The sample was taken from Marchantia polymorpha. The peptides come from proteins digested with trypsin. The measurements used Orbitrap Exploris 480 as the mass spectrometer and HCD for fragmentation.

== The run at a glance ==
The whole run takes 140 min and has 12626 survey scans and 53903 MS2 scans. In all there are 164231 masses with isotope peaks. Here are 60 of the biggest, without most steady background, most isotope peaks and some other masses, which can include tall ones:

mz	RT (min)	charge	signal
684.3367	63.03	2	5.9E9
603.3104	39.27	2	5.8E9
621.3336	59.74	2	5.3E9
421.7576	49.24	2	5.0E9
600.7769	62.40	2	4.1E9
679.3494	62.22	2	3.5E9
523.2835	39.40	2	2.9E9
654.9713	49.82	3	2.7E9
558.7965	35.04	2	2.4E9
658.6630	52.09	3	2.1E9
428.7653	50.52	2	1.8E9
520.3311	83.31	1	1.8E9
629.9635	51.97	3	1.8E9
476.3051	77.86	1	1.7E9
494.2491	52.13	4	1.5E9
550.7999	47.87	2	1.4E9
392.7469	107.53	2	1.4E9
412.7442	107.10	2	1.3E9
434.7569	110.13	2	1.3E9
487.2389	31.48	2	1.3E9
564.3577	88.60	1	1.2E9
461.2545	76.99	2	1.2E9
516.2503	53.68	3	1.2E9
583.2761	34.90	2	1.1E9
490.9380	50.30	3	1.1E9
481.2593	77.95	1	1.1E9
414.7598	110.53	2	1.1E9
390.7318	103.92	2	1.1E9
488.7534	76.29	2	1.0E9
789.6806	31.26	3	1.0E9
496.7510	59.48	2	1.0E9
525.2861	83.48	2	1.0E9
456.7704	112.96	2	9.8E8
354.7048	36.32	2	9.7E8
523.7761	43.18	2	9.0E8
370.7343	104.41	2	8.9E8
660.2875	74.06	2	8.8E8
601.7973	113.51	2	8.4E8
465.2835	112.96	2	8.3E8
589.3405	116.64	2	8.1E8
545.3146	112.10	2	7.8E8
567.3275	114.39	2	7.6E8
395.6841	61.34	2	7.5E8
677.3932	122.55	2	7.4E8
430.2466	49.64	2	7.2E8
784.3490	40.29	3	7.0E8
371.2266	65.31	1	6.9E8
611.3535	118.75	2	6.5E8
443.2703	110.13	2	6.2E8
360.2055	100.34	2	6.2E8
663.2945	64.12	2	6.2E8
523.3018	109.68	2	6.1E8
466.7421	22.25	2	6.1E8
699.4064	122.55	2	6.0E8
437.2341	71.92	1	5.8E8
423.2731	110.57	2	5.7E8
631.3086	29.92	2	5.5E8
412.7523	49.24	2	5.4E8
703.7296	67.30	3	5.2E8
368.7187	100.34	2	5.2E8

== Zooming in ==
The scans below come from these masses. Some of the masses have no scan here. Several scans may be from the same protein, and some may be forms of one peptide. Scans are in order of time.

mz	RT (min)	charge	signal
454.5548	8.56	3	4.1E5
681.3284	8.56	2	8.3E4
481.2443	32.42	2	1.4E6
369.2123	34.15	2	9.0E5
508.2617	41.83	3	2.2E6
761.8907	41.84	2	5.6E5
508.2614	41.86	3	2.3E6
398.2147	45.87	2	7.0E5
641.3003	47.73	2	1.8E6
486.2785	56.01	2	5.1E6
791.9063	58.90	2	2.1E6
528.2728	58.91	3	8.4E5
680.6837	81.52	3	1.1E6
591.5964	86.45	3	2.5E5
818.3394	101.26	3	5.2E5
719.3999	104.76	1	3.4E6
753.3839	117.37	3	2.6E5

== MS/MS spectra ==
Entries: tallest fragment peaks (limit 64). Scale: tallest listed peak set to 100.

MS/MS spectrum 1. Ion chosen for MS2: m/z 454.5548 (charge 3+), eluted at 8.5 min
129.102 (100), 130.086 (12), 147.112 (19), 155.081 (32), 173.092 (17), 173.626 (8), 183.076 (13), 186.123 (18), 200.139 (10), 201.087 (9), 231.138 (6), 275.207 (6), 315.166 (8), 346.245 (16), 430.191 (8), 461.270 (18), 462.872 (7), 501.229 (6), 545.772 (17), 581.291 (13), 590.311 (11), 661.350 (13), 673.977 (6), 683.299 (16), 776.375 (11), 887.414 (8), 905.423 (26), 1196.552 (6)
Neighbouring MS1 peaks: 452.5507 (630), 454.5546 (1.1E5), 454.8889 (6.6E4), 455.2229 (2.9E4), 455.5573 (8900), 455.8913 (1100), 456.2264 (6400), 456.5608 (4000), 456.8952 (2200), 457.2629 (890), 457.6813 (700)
Peptide: EAAGKEDAEDAKK (firm)
From: Ribosomal protein L7/L12 C-terminal domain-containing protein (AXG93_1217s1330, A0A176VU76)
Peaks accounted for:
129.102 → y1-H2O+
130.086 → y1-NH3+
147.112 → y1+
173.092 → a2+
173.626 → y3++
183.076 → b2-H2O+
186.123 → internal GK
200.139 → internal AK
201.087 → b2+
231.138 → y4++
275.207 → y2+
315.166 → internal GKE
346.245 → y3+
430.191 → internal GKED
461.270 → y4+
545.772 → y10++
581.291 → y11++
590.311 → y5+
661.350 → y6+
683.299 → b7-H2O+
776.375 → y7+
887.414 → y8-H2O+
905.423 → y8+

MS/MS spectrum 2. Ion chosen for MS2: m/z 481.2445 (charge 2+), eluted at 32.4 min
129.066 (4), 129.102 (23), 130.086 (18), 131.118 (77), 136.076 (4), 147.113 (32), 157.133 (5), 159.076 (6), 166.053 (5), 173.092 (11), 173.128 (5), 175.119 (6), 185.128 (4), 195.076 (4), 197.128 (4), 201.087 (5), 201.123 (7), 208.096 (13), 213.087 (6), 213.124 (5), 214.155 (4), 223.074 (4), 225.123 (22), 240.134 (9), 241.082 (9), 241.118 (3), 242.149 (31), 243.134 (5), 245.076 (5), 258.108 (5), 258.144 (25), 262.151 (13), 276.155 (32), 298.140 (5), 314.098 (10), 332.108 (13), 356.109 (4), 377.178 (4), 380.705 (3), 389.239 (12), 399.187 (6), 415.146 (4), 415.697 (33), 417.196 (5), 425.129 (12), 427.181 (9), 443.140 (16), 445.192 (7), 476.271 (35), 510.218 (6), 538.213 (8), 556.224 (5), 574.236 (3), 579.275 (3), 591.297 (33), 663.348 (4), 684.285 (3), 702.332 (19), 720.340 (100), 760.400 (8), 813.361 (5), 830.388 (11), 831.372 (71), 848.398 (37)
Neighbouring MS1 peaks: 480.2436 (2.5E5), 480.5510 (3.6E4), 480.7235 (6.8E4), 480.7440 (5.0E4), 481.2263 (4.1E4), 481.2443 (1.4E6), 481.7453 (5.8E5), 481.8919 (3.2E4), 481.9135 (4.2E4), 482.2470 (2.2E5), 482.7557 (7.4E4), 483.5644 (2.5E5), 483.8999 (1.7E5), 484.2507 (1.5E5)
Peptide: LQEDSLEK (firm)
From: CRM domain-containing protein (Mp_3g06280, A0AAF6AXZ3)
Peaks accounted for:
129.102 → y1-H2O+
130.086 → y1-NH3+
147.113 → y1+
173.128 → internal SL-CO
201.123 → internal SL
214.155 → a2+
225.123 → b2-NH3+
242.149 → b2+
243.134 → internal LE
245.076 → internal ED
258.108 → internal QE
258.144 → y2-H2O+
276.155 → y2+
314.098 → internal EDS-H2O
332.108 → internal EDS
389.239 → y3+
415.697 → y7-H2O++
445.192 → internal EDSL
476.271 → y4+
556.224 → b5-NH3+
591.297 → y5+
702.332 → y6-H2O+
720.340 → y6+
830.388 → y7-H2O+
831.372 → y7-NH3+
848.398 → y7+

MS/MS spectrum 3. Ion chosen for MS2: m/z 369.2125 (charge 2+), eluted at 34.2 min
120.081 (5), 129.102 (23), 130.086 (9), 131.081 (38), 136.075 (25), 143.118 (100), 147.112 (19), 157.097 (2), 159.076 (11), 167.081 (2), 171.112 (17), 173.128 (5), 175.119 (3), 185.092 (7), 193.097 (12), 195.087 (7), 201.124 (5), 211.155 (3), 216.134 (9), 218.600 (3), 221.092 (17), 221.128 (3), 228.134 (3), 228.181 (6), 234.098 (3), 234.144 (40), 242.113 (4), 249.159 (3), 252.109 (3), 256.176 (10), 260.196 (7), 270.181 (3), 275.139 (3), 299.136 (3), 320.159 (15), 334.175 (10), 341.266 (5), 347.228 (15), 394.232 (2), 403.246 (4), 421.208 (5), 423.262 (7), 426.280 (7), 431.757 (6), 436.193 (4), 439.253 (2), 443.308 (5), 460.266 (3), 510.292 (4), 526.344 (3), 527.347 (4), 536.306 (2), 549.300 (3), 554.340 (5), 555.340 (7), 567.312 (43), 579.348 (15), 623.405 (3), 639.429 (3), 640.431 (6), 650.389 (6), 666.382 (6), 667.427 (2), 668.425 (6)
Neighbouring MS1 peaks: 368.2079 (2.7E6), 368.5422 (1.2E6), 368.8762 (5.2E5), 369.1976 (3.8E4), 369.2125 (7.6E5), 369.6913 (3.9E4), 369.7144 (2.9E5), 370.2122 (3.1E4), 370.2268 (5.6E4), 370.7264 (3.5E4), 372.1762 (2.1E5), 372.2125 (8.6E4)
Peptide: AVGYLSK (good)
From: CRM domain-containing protein (Mp_3g06280, A0AAF6AXZ3)
Peaks accounted for:
129.102 → y1-H2O+
130.086 → y1-NH3+
136.075 → imm Y
143.118 → a2+
147.112 → y1+
157.097 → internal VG
171.112 → b2+
173.128 → internal LS-CO
193.097 → internal GY-CO
201.124 → internal LS
216.134 → y2-H2O+
221.092 → internal GY
228.134 → b3+
234.144 → y2+
320.159 → internal VGY
334.175 → internal GYL
347.228 → y3+
421.208 → internal GYLS
510.292 → y4+
549.300 → y5-H2O+
567.312 → y5+
666.382 → y6+

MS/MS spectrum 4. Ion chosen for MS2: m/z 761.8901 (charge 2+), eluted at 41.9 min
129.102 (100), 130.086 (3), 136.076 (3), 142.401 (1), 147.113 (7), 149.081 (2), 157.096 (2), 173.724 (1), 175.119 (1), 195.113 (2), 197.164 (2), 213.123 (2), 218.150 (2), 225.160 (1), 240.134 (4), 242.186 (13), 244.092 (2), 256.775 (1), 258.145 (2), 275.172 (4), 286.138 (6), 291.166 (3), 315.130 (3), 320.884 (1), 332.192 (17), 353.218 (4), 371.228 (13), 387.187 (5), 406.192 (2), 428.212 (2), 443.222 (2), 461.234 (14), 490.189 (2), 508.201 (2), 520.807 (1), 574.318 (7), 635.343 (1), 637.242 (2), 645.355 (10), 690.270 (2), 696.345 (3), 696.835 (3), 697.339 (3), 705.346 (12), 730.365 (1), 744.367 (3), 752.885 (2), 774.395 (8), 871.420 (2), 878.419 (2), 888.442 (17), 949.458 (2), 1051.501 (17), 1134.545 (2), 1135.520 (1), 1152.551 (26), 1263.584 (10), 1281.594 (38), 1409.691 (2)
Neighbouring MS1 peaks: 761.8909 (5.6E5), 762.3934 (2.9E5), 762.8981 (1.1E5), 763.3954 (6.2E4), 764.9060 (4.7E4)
Peptide: LKETYNEALEGGAK (firm)
From: Uncharacterized protein (AXG93_3253s1090, A0A176WQE4)
Peaks accounted for:
129.102 → y1-H2O+
130.086 → y1-NH3+
136.076 → imm Y
147.113 → y1+
218.150 → y2+
225.160 → b2-NH3+
242.186 → b2+
244.092 → internal NE
258.145 → y3-NH3+
275.172 → y3+
315.130 → internal NEA
332.192 → y4+
353.218 → b3-H2O+
371.228 → b3+
428.212 → internal NEAL
443.222 → y5-H2O+
461.234 → y5+
508.201 → internal ETYN
574.318 → y6+
635.343 → b5+
645.355 → y7+
696.345 → y13-H2O++
696.835 → y13-NH3++
697.339 → y13-NH3++ isotope
705.346 → y13++
752.885 → parent-H2O++
774.395 → y8+
871.420 → y9-NH3+
878.419 → b7+
888.442 → y9+
949.458 → b8+
1051.501 → y10+
1134.545 → y11-H2O+
1135.520 → y11-NH3+
1152.551 → y11+
1263.584 → y12-H2O+
1281.594 → y12+
1409.691 → y13+

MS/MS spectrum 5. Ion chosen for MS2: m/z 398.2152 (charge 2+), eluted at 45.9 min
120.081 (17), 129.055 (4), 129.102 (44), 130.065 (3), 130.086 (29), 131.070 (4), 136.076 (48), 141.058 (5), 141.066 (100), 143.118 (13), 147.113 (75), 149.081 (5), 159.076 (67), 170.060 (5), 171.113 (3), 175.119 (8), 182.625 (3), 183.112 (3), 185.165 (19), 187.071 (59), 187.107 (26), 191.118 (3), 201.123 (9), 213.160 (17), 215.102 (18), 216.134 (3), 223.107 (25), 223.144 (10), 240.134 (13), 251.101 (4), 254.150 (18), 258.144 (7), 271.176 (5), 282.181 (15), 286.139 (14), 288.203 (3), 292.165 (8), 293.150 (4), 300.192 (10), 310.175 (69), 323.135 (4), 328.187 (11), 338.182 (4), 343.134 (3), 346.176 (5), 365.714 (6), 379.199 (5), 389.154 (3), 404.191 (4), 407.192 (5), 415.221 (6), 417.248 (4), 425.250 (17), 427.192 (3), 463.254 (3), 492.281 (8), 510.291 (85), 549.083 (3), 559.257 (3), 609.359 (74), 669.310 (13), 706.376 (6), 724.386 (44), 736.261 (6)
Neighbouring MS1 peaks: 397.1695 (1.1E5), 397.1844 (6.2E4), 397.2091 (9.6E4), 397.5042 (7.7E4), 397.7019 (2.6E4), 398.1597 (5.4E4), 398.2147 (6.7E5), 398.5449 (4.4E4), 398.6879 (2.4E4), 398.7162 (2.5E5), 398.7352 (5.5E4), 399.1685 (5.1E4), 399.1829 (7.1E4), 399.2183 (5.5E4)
Peptide: ADVLSYK (firm)
From: Uncharacterized protein (AXG93_3253s1090, A0A176WQE4)
Peaks accounted for:
129.102 → y1-H2O+
130.086 → y1-NH3+
136.076 → imm Y
147.113 → y1+
159.076 → a2+
183.112 → internal LS-H2O
185.165 → internal VL-CO
187.071 → b2+
187.107 → internal DV-CO
201.123 → internal LS
213.160 → internal VL
215.102 → internal DV
223.107 → internal SY-CO
251.101 → internal SY
258.144 → a3+
282.181 → internal VLS-H2O
286.139 → b3+
292.165 → y2-H2O+
293.150 → y2-NH3+
300.192 → internal VLS
310.175 → y2+
328.187 → internal DVL
379.199 → y3-H2O+
415.221 → internal DVLS
463.254 → internal VLSY
492.281 → y4-H2O+
510.291 → y4+
609.359 → y5+
706.376 → y6-H2O+
724.386 → y6+

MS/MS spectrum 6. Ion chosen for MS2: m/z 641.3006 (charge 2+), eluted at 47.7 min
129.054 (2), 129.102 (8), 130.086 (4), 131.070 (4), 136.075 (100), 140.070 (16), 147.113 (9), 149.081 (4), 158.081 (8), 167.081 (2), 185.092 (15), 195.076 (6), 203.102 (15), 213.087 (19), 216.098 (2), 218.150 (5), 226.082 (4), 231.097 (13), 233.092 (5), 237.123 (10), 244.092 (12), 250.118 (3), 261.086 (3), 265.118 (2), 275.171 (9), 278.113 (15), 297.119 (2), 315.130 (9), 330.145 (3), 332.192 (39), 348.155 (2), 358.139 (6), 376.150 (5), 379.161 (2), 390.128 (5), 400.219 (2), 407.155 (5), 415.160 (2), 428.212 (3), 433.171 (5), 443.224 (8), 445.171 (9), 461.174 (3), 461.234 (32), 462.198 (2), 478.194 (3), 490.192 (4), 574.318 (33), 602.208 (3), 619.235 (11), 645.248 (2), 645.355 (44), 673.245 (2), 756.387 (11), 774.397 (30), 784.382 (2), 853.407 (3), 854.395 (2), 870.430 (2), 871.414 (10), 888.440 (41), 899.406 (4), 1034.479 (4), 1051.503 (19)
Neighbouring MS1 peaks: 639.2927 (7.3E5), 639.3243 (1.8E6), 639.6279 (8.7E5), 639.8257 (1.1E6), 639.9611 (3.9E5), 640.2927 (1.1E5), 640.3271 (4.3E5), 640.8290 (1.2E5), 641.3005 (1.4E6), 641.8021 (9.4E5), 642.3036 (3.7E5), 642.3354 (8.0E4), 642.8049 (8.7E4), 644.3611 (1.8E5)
Against scan 4, the neutral mass is about 241.18 Da lighter. The peaks in common include scan 4's y3+, y4+, y5+, y6+, y7+, y8+, y9+ and y10+.
Peptide: ETYNEALEGGAK (firm)
From: Uncharacterized protein (AXG93_3253s1090, A0A176WQE4)
Peaks accounted for:
129.102 → y1-H2O+
130.086 → y1-NH3+
136.075 → imm Y
147.113 → y1+
203.102 → a2+
213.087 → b2-H2O+
216.098 → internal NE-CO
218.150 → y2+
226.082 → internal NE-H2O
231.097 → b2+
237.123 → internal TY-CO
244.092 → internal NE
250.118 → internal YN-CO
265.118 → internal TY
275.171 → y3+
278.113 → internal YN
297.119 → internal NEA-H2O
315.130 → internal NEA
332.192 → y4+
376.150 → b3-H2O+
379.161 → internal TYN
407.155 → internal YNE
428.212 → internal NEAL
443.224 → y5-H2O+
461.234 → y5+
478.194 → internal YNEA
490.192 → b4-H2O+
574.318 → y6+
619.235 → b5-H2O+
645.355 → y7+
756.387 → y8-H2O+
774.397 → y8+
870.430 → y9-H2O+
871.414 → y9-NH3+
888.440 → y9+
1034.479 → y10-NH3+
1051.503 → y10+

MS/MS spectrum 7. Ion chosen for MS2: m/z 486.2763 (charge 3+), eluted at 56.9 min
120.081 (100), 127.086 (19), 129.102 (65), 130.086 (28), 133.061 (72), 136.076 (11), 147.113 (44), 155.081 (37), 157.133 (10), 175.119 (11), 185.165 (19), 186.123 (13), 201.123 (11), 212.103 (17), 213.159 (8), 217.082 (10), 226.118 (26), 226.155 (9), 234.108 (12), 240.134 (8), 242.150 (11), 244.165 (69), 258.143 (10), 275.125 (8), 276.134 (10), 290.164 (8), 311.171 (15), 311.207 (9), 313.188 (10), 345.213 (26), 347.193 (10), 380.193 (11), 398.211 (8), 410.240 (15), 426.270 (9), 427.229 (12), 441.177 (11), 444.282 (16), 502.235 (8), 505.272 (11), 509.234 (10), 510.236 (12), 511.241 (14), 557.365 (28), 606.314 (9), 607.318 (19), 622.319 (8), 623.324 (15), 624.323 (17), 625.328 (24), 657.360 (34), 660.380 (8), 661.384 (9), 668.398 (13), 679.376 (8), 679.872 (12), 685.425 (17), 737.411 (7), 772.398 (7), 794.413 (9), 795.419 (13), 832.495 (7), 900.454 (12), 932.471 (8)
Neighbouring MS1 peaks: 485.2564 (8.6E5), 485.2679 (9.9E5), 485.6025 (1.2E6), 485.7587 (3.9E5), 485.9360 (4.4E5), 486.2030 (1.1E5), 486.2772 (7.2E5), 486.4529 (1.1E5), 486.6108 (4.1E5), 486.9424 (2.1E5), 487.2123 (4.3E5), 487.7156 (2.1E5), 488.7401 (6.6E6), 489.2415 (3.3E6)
Peptide: GKGPSPTFQIVTPK (firm)
From: CRM domain-containing protein (Mp_3g06280, A0AAF6AXZ3)
Peaks accounted for:
120.081 → imm F
127.086 → internal GP-CO
129.102 → y1-H2O+
130.086 → y1-NH3+
147.113 → y1+
155.081 → internal GP
185.165 → internal IV-CO
186.123 → b2+
201.123 → internal VT
213.159 → internal IV
226.118 → b3-NH3+
226.155 → y2-H2O+
242.150 → internal QI
244.165 → y2+
276.134 → internal FQ
345.213 → y3+
426.270 → y4-H2O+
427.229 → b5+
444.282 → y4+
557.365 → y5+
607.318 → b7-H2O+
625.328 → b7+
668.398 → y6-NH3+
685.425 → y6+
772.398 → b8+
832.495 → y7+
900.454 → b9+

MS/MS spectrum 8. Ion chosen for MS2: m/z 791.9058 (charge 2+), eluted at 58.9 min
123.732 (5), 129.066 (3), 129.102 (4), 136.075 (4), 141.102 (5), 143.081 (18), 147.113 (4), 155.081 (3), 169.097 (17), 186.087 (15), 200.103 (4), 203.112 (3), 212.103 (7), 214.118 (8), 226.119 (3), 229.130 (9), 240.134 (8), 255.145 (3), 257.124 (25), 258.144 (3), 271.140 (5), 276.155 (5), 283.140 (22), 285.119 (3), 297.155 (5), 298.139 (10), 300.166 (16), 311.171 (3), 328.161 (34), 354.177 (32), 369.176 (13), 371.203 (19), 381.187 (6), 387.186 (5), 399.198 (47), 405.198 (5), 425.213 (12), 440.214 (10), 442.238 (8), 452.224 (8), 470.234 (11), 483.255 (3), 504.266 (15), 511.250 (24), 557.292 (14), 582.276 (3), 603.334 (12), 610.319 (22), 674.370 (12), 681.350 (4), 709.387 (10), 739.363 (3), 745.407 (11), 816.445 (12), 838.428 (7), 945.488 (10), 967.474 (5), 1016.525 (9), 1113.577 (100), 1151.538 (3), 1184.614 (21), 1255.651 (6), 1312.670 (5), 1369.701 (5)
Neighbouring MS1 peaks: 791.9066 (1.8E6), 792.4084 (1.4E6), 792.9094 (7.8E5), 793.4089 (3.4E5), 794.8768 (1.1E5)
Peptide: AAAGGAAPAEAAAVVEEK (firm)
From: Ribosomal protein L7/L12 C-terminal domain-containing protein (AXG93_1217s1330, A0A176VU76)
Peaks accounted for:
129.066 → internal AG
129.102 → y1-H2O+
141.102 → internal AP-CO
143.081 → b2+
147.113 → y1+
169.097 → internal AP
186.087 → internal AGG
200.103 → internal AAG
214.118 → b3+
240.134 → internal AAP
257.124 → internal AAGG
258.144 → y2-H2O+
271.140 → b4+
276.155 → y2+
297.155 → internal GAAP
298.139 → internal PAE
300.166 → a5+
311.171 → internal AAPA
328.161 → b5+
369.176 → internal APAE
371.203 → a6+
381.187 → b6-H2O+
387.186 → y3-H2O+
399.198 → b6+
405.198 → y3+
440.214 → internal PAEAA
442.238 → a7+
452.224 → b7-H2O+
470.234 → b7+
504.266 → y4+
511.250 → internal PAEAAA
557.292 → y11++
603.334 → y5+
674.370 → y6+
745.407 → y7+
816.445 → y8+
945.488 → y9+
1016.525 → y10+
1113.577 → y11+
1184.614 → y12+
1255.651 → y13+
1312.670 → y14+
1369.701 → y15+

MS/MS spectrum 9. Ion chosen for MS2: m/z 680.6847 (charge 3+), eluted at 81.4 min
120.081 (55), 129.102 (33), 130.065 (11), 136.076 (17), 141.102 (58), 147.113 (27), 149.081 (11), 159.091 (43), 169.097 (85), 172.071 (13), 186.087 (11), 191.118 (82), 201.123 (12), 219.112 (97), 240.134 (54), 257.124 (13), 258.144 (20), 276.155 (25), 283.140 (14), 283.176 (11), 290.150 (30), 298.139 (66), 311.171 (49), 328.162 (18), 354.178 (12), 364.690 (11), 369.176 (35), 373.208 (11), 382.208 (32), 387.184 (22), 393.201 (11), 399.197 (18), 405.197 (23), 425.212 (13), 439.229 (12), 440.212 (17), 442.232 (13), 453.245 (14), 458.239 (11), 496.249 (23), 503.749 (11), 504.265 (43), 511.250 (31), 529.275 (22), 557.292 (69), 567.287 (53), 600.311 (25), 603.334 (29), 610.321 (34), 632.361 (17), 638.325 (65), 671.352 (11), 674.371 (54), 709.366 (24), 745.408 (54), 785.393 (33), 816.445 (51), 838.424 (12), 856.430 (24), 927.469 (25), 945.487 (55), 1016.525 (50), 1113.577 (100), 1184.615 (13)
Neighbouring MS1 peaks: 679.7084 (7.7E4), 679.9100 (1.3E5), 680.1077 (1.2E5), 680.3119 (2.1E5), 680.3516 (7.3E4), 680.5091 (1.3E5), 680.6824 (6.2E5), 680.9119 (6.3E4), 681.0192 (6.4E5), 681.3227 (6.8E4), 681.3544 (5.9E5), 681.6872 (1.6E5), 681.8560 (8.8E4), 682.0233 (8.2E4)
Relative to scan 8, the neutral mass is about 457.24 Da heavier. Shared peaks include that scan's y6+, y7+, y8+, y9+, y10+, y11+, y11++ and y12+. Shifted by that mass: scan 8's b2+ to 600.311 (b7+ here), b3+ to 671.352 (b8+ here), b5+ to 785.393 (b10+ here), b6+ to 856.430 (b11+ here), b7+ to 927.469 (b12+ here).
Peptide: AFAPAAAAGGAAPAEAAAVVEEK (firm)
From: Ribosomal protein L7/L12 C-terminal domain-containing protein (AXG93_1217s1330, A0A176VU76)
Peaks accounted for:
120.081 → imm F
129.102 → y1-H2O+
141.102 → internal AP-CO
147.113 → y1+
169.097 → internal AP
186.087 → internal AGG
191.118 → a2+
219.112 → b2+
240.134 → internal APA
257.124 → internal AAGG
258.144 → y2-H2O+
276.155 → y2+
290.150 → b3+
298.139 → internal PAE
311.171 → internal APAA
364.690 → y7-NH3++
369.176 → internal APAE
373.208 → y7++
382.208 → internal PAAAA
387.184 → y3-H2O+
405.197 → y3+
439.229 → internal PAAAAG
440.212 → internal PAEAA
458.239 → b5+
504.265 → y4+
511.250 → internal PAEAAA
529.275 → b6+
557.292 → y11++
600.311 → b7+
603.334 → y5+
671.352 → b8+
674.371 → y6+
745.408 → y7+
785.393 → b10+
816.445 → y8+
838.424 → b11-H2O+
856.430 → b11+
927.469 → b12+
945.487 → y9+
1016.525 → y10+
1113.577 → y11+
1184.615 → y12+

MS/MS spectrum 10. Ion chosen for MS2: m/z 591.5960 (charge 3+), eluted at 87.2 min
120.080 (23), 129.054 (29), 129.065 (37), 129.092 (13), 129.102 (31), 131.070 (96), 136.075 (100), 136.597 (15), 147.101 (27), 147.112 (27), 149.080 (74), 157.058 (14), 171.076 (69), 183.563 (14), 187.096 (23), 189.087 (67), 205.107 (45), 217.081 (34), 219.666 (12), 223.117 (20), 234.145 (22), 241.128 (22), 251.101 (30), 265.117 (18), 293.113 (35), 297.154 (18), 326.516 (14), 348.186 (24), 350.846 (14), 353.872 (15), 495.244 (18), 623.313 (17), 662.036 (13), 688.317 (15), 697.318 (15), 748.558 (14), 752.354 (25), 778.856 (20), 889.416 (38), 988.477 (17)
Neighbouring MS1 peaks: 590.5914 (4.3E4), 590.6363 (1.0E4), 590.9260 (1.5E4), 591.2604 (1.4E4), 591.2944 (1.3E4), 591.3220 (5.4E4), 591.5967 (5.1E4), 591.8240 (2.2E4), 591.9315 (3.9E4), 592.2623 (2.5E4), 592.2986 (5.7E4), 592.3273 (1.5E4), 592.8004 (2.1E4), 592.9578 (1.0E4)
Peptide: TDYEEFVHEFQNSK (firm)
From: Uncharacterized protein (AXG93_3253s1090, A0A176WQE4)
Peaks accounted for:
120.080 → imm F
129.102 → y1-H2O+
136.075 → imm Y
147.112 → y1+
189.087 → a2+
217.081 → b2+
234.145 → y2+
348.186 → y3+
623.313 → y5+
688.317 → y11-H2O++
697.318 → y11++
752.354 → y6+
778.856 → y12++
889.416 → y7+
988.477 → y8+

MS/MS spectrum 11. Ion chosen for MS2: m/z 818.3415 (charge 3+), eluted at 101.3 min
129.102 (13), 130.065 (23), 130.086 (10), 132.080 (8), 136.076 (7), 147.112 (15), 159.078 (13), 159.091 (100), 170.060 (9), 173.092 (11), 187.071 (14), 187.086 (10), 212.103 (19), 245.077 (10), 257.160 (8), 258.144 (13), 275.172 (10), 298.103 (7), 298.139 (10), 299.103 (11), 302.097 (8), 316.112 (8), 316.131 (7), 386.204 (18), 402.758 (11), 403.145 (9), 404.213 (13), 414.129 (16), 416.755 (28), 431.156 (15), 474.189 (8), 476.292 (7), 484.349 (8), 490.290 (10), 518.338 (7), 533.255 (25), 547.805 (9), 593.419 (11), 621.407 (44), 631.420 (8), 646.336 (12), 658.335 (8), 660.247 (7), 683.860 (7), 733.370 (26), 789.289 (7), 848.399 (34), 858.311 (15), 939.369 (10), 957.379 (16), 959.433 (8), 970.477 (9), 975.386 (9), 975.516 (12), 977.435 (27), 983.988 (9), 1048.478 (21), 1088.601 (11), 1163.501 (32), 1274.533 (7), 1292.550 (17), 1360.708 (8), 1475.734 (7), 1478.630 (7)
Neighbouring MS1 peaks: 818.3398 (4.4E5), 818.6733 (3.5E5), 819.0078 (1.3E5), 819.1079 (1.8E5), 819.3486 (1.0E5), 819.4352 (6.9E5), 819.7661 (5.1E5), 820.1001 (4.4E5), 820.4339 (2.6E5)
Peptide: ATGEDADESVWEDAEDSLEEQK (firm)
From: Uncharacterized protein (AXG93_3253s1090, A0A176WQE4)
Peaks accounted for:
129.102 → y1-H2O+
130.086 → y1-NH3+
147.112 → y1+
159.078 → internal TG
159.091 → imm W
173.092 → b2+
187.071 → internal GE
212.103 → b3-H2O+
245.077 → internal ED
257.160 → y2-H2O+
258.144 → y2-NH3+
275.172 → y2+
298.103 → internal EDA-H2O
302.097 → internal GED
316.112 → internal EDA
316.131 → internal WE
386.204 → y3-H2O+
403.145 → internal TGED
404.213 → y3+
431.156 → internal WED
474.189 → b5+
533.255 → y4+
646.336 → y5+
660.247 → b7+
733.370 → y6+
789.289 → b8+
848.399 → y7+
858.311 → b9-H2O+
957.379 → b10-H2O+
959.433 → y8-H2O+
975.386 → b10+
977.435 → y8+
1048.478 → y9+
1163.501 → y10+
1274.533 → y11-H2O+
1292.550 → y11+
1478.630 → y12+

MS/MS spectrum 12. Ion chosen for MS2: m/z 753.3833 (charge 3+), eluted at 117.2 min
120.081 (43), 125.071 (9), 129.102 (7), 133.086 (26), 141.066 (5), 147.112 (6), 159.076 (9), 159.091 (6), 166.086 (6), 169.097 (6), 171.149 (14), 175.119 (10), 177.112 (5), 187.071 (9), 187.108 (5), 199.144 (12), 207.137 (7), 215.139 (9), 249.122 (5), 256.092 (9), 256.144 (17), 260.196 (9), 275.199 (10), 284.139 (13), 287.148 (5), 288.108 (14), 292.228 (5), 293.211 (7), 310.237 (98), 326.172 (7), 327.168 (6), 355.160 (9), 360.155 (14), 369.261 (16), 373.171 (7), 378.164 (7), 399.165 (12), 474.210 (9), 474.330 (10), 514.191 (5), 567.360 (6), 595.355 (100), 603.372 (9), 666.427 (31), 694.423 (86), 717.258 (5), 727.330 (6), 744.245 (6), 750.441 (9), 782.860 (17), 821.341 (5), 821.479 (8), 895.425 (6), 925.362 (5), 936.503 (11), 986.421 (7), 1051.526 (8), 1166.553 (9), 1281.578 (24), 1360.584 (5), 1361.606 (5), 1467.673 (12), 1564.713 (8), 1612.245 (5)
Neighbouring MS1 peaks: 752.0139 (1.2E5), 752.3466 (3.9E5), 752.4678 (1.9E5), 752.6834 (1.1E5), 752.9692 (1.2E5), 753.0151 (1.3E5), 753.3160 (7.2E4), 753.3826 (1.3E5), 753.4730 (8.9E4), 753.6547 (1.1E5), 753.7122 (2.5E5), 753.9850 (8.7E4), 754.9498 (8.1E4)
Peptide: RVIPEVPWDDDDAFETILK (firm)
From: RNA helicase (AXG93_1923s1700, A0A176VDJ7)
Peaks accounted for:
120.081 → b2-NH3++
129.102 → y1-H2O+
147.112 → y1+
159.076 → internal DA-CO
159.091 → imm W
187.071 → internal DA
215.139 → internal TI
256.144 → internal PW-CO
260.196 → y2+
284.139 → internal PW
326.172 → internal PEV
360.155 → internal FET-H2O
369.261 → b3+
378.164 → internal FET
399.165 → internal PWD
474.330 → y4+
514.191 → internal PWDD
567.360 → a5+
595.355 → b5+
603.372 → y5+
666.427 → a6+
694.423 → b6+
744.245 → internal PWDDDD
750.441 → y6+
782.860 → y13++
821.479 → y7+
936.503 → y8+
1051.526 → y9+
1166.553 → y10+
1281.578 → y11+
1467.673 → y12+
1564.713 → y13+

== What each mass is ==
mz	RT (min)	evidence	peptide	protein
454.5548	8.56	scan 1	EAAGKEDAEDAKK	Ribosomal protein L7/L12 C-terminal domain-containing protein (A0A176VU76)
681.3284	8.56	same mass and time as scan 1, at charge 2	EAAGKEDAEDAKK	Ribosomal protein L7/L12 C-terminal domain-containing protein (A0A176VU76)
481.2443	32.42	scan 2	LQEDSLEK	CRM domain-containing protein (A0AAF6AXZ3)
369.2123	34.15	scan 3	AVGYLSK	CRM domain-containing protein (A0AAF6AXZ3)
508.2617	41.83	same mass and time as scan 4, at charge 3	LKETYNEALEGGAK	Uncharacterized protein (A0A176WQE4)
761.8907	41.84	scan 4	LKETYNEALEGGAK	Uncharacterized protein (A0A176WQE4)
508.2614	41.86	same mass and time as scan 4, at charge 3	LKETYNEALEGGAK	Uncharacterized protein (A0A176WQE4)
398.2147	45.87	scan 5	ADVLSYK	Uncharacterized protein (A0A176WQE4)
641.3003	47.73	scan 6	ETYNEALEGGAK	Uncharacterized protein (A0A176WQE4)
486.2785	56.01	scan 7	GKGPSPTFQIVTPK	CRM domain-containing protein (A0AAF6AXZ3)
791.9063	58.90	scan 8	AAAGGAAPAEAAAVVEEK	Ribosomal protein L7/L12 C-terminal domain-containing protein (A0A176VU76)
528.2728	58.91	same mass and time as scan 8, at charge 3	AAAGGAAPAEAAAVVEEK	Ribosomal protein L7/L12 C-terminal domain-containing protein (A0A176VU76)
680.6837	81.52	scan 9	AFAPAAAAGGAAPAEAAAVVEEK	Ribosomal protein L7/L12 C-terminal domain-containing protein (A0A176VU76)
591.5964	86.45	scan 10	TDYEEFVHEFQNSK	Uncharacterized protein (A0A176WQE4)
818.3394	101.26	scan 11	ATGEDADESVWEDAEDSLEEQK	Uncharacterized protein (A0A176WQE4)
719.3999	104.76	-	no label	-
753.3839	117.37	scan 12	RVIPEVPWDDDDAFETILK	RNA helicase (A0A176VDJ7)

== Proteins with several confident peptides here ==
- Scans 1, 8 and 9: 3 peptides of Ribosomal protein L7/L12 C-terminal domain-containing protein (AXG93_1217s1330, A0A176VU76). These scans cover residues 101-123 and 169-181 of its 221 residues.
- Scans 2, 3 and 7: 3 peptides of CRM domain-containing protein (Mp_3g06280, A0AAF6AXZ3). These scans cover residues 368-381, 541-548 and 1165-1171 of its 1430 residues.
- Scans 4, 5, 6, 10 and 11: 5 peptides of Uncharacterized protein (AXG93_3253s1090, A0A176WQE4). These scans cover residues 56-62, 177-190, 216-237 and 243-256 of its 623 residues.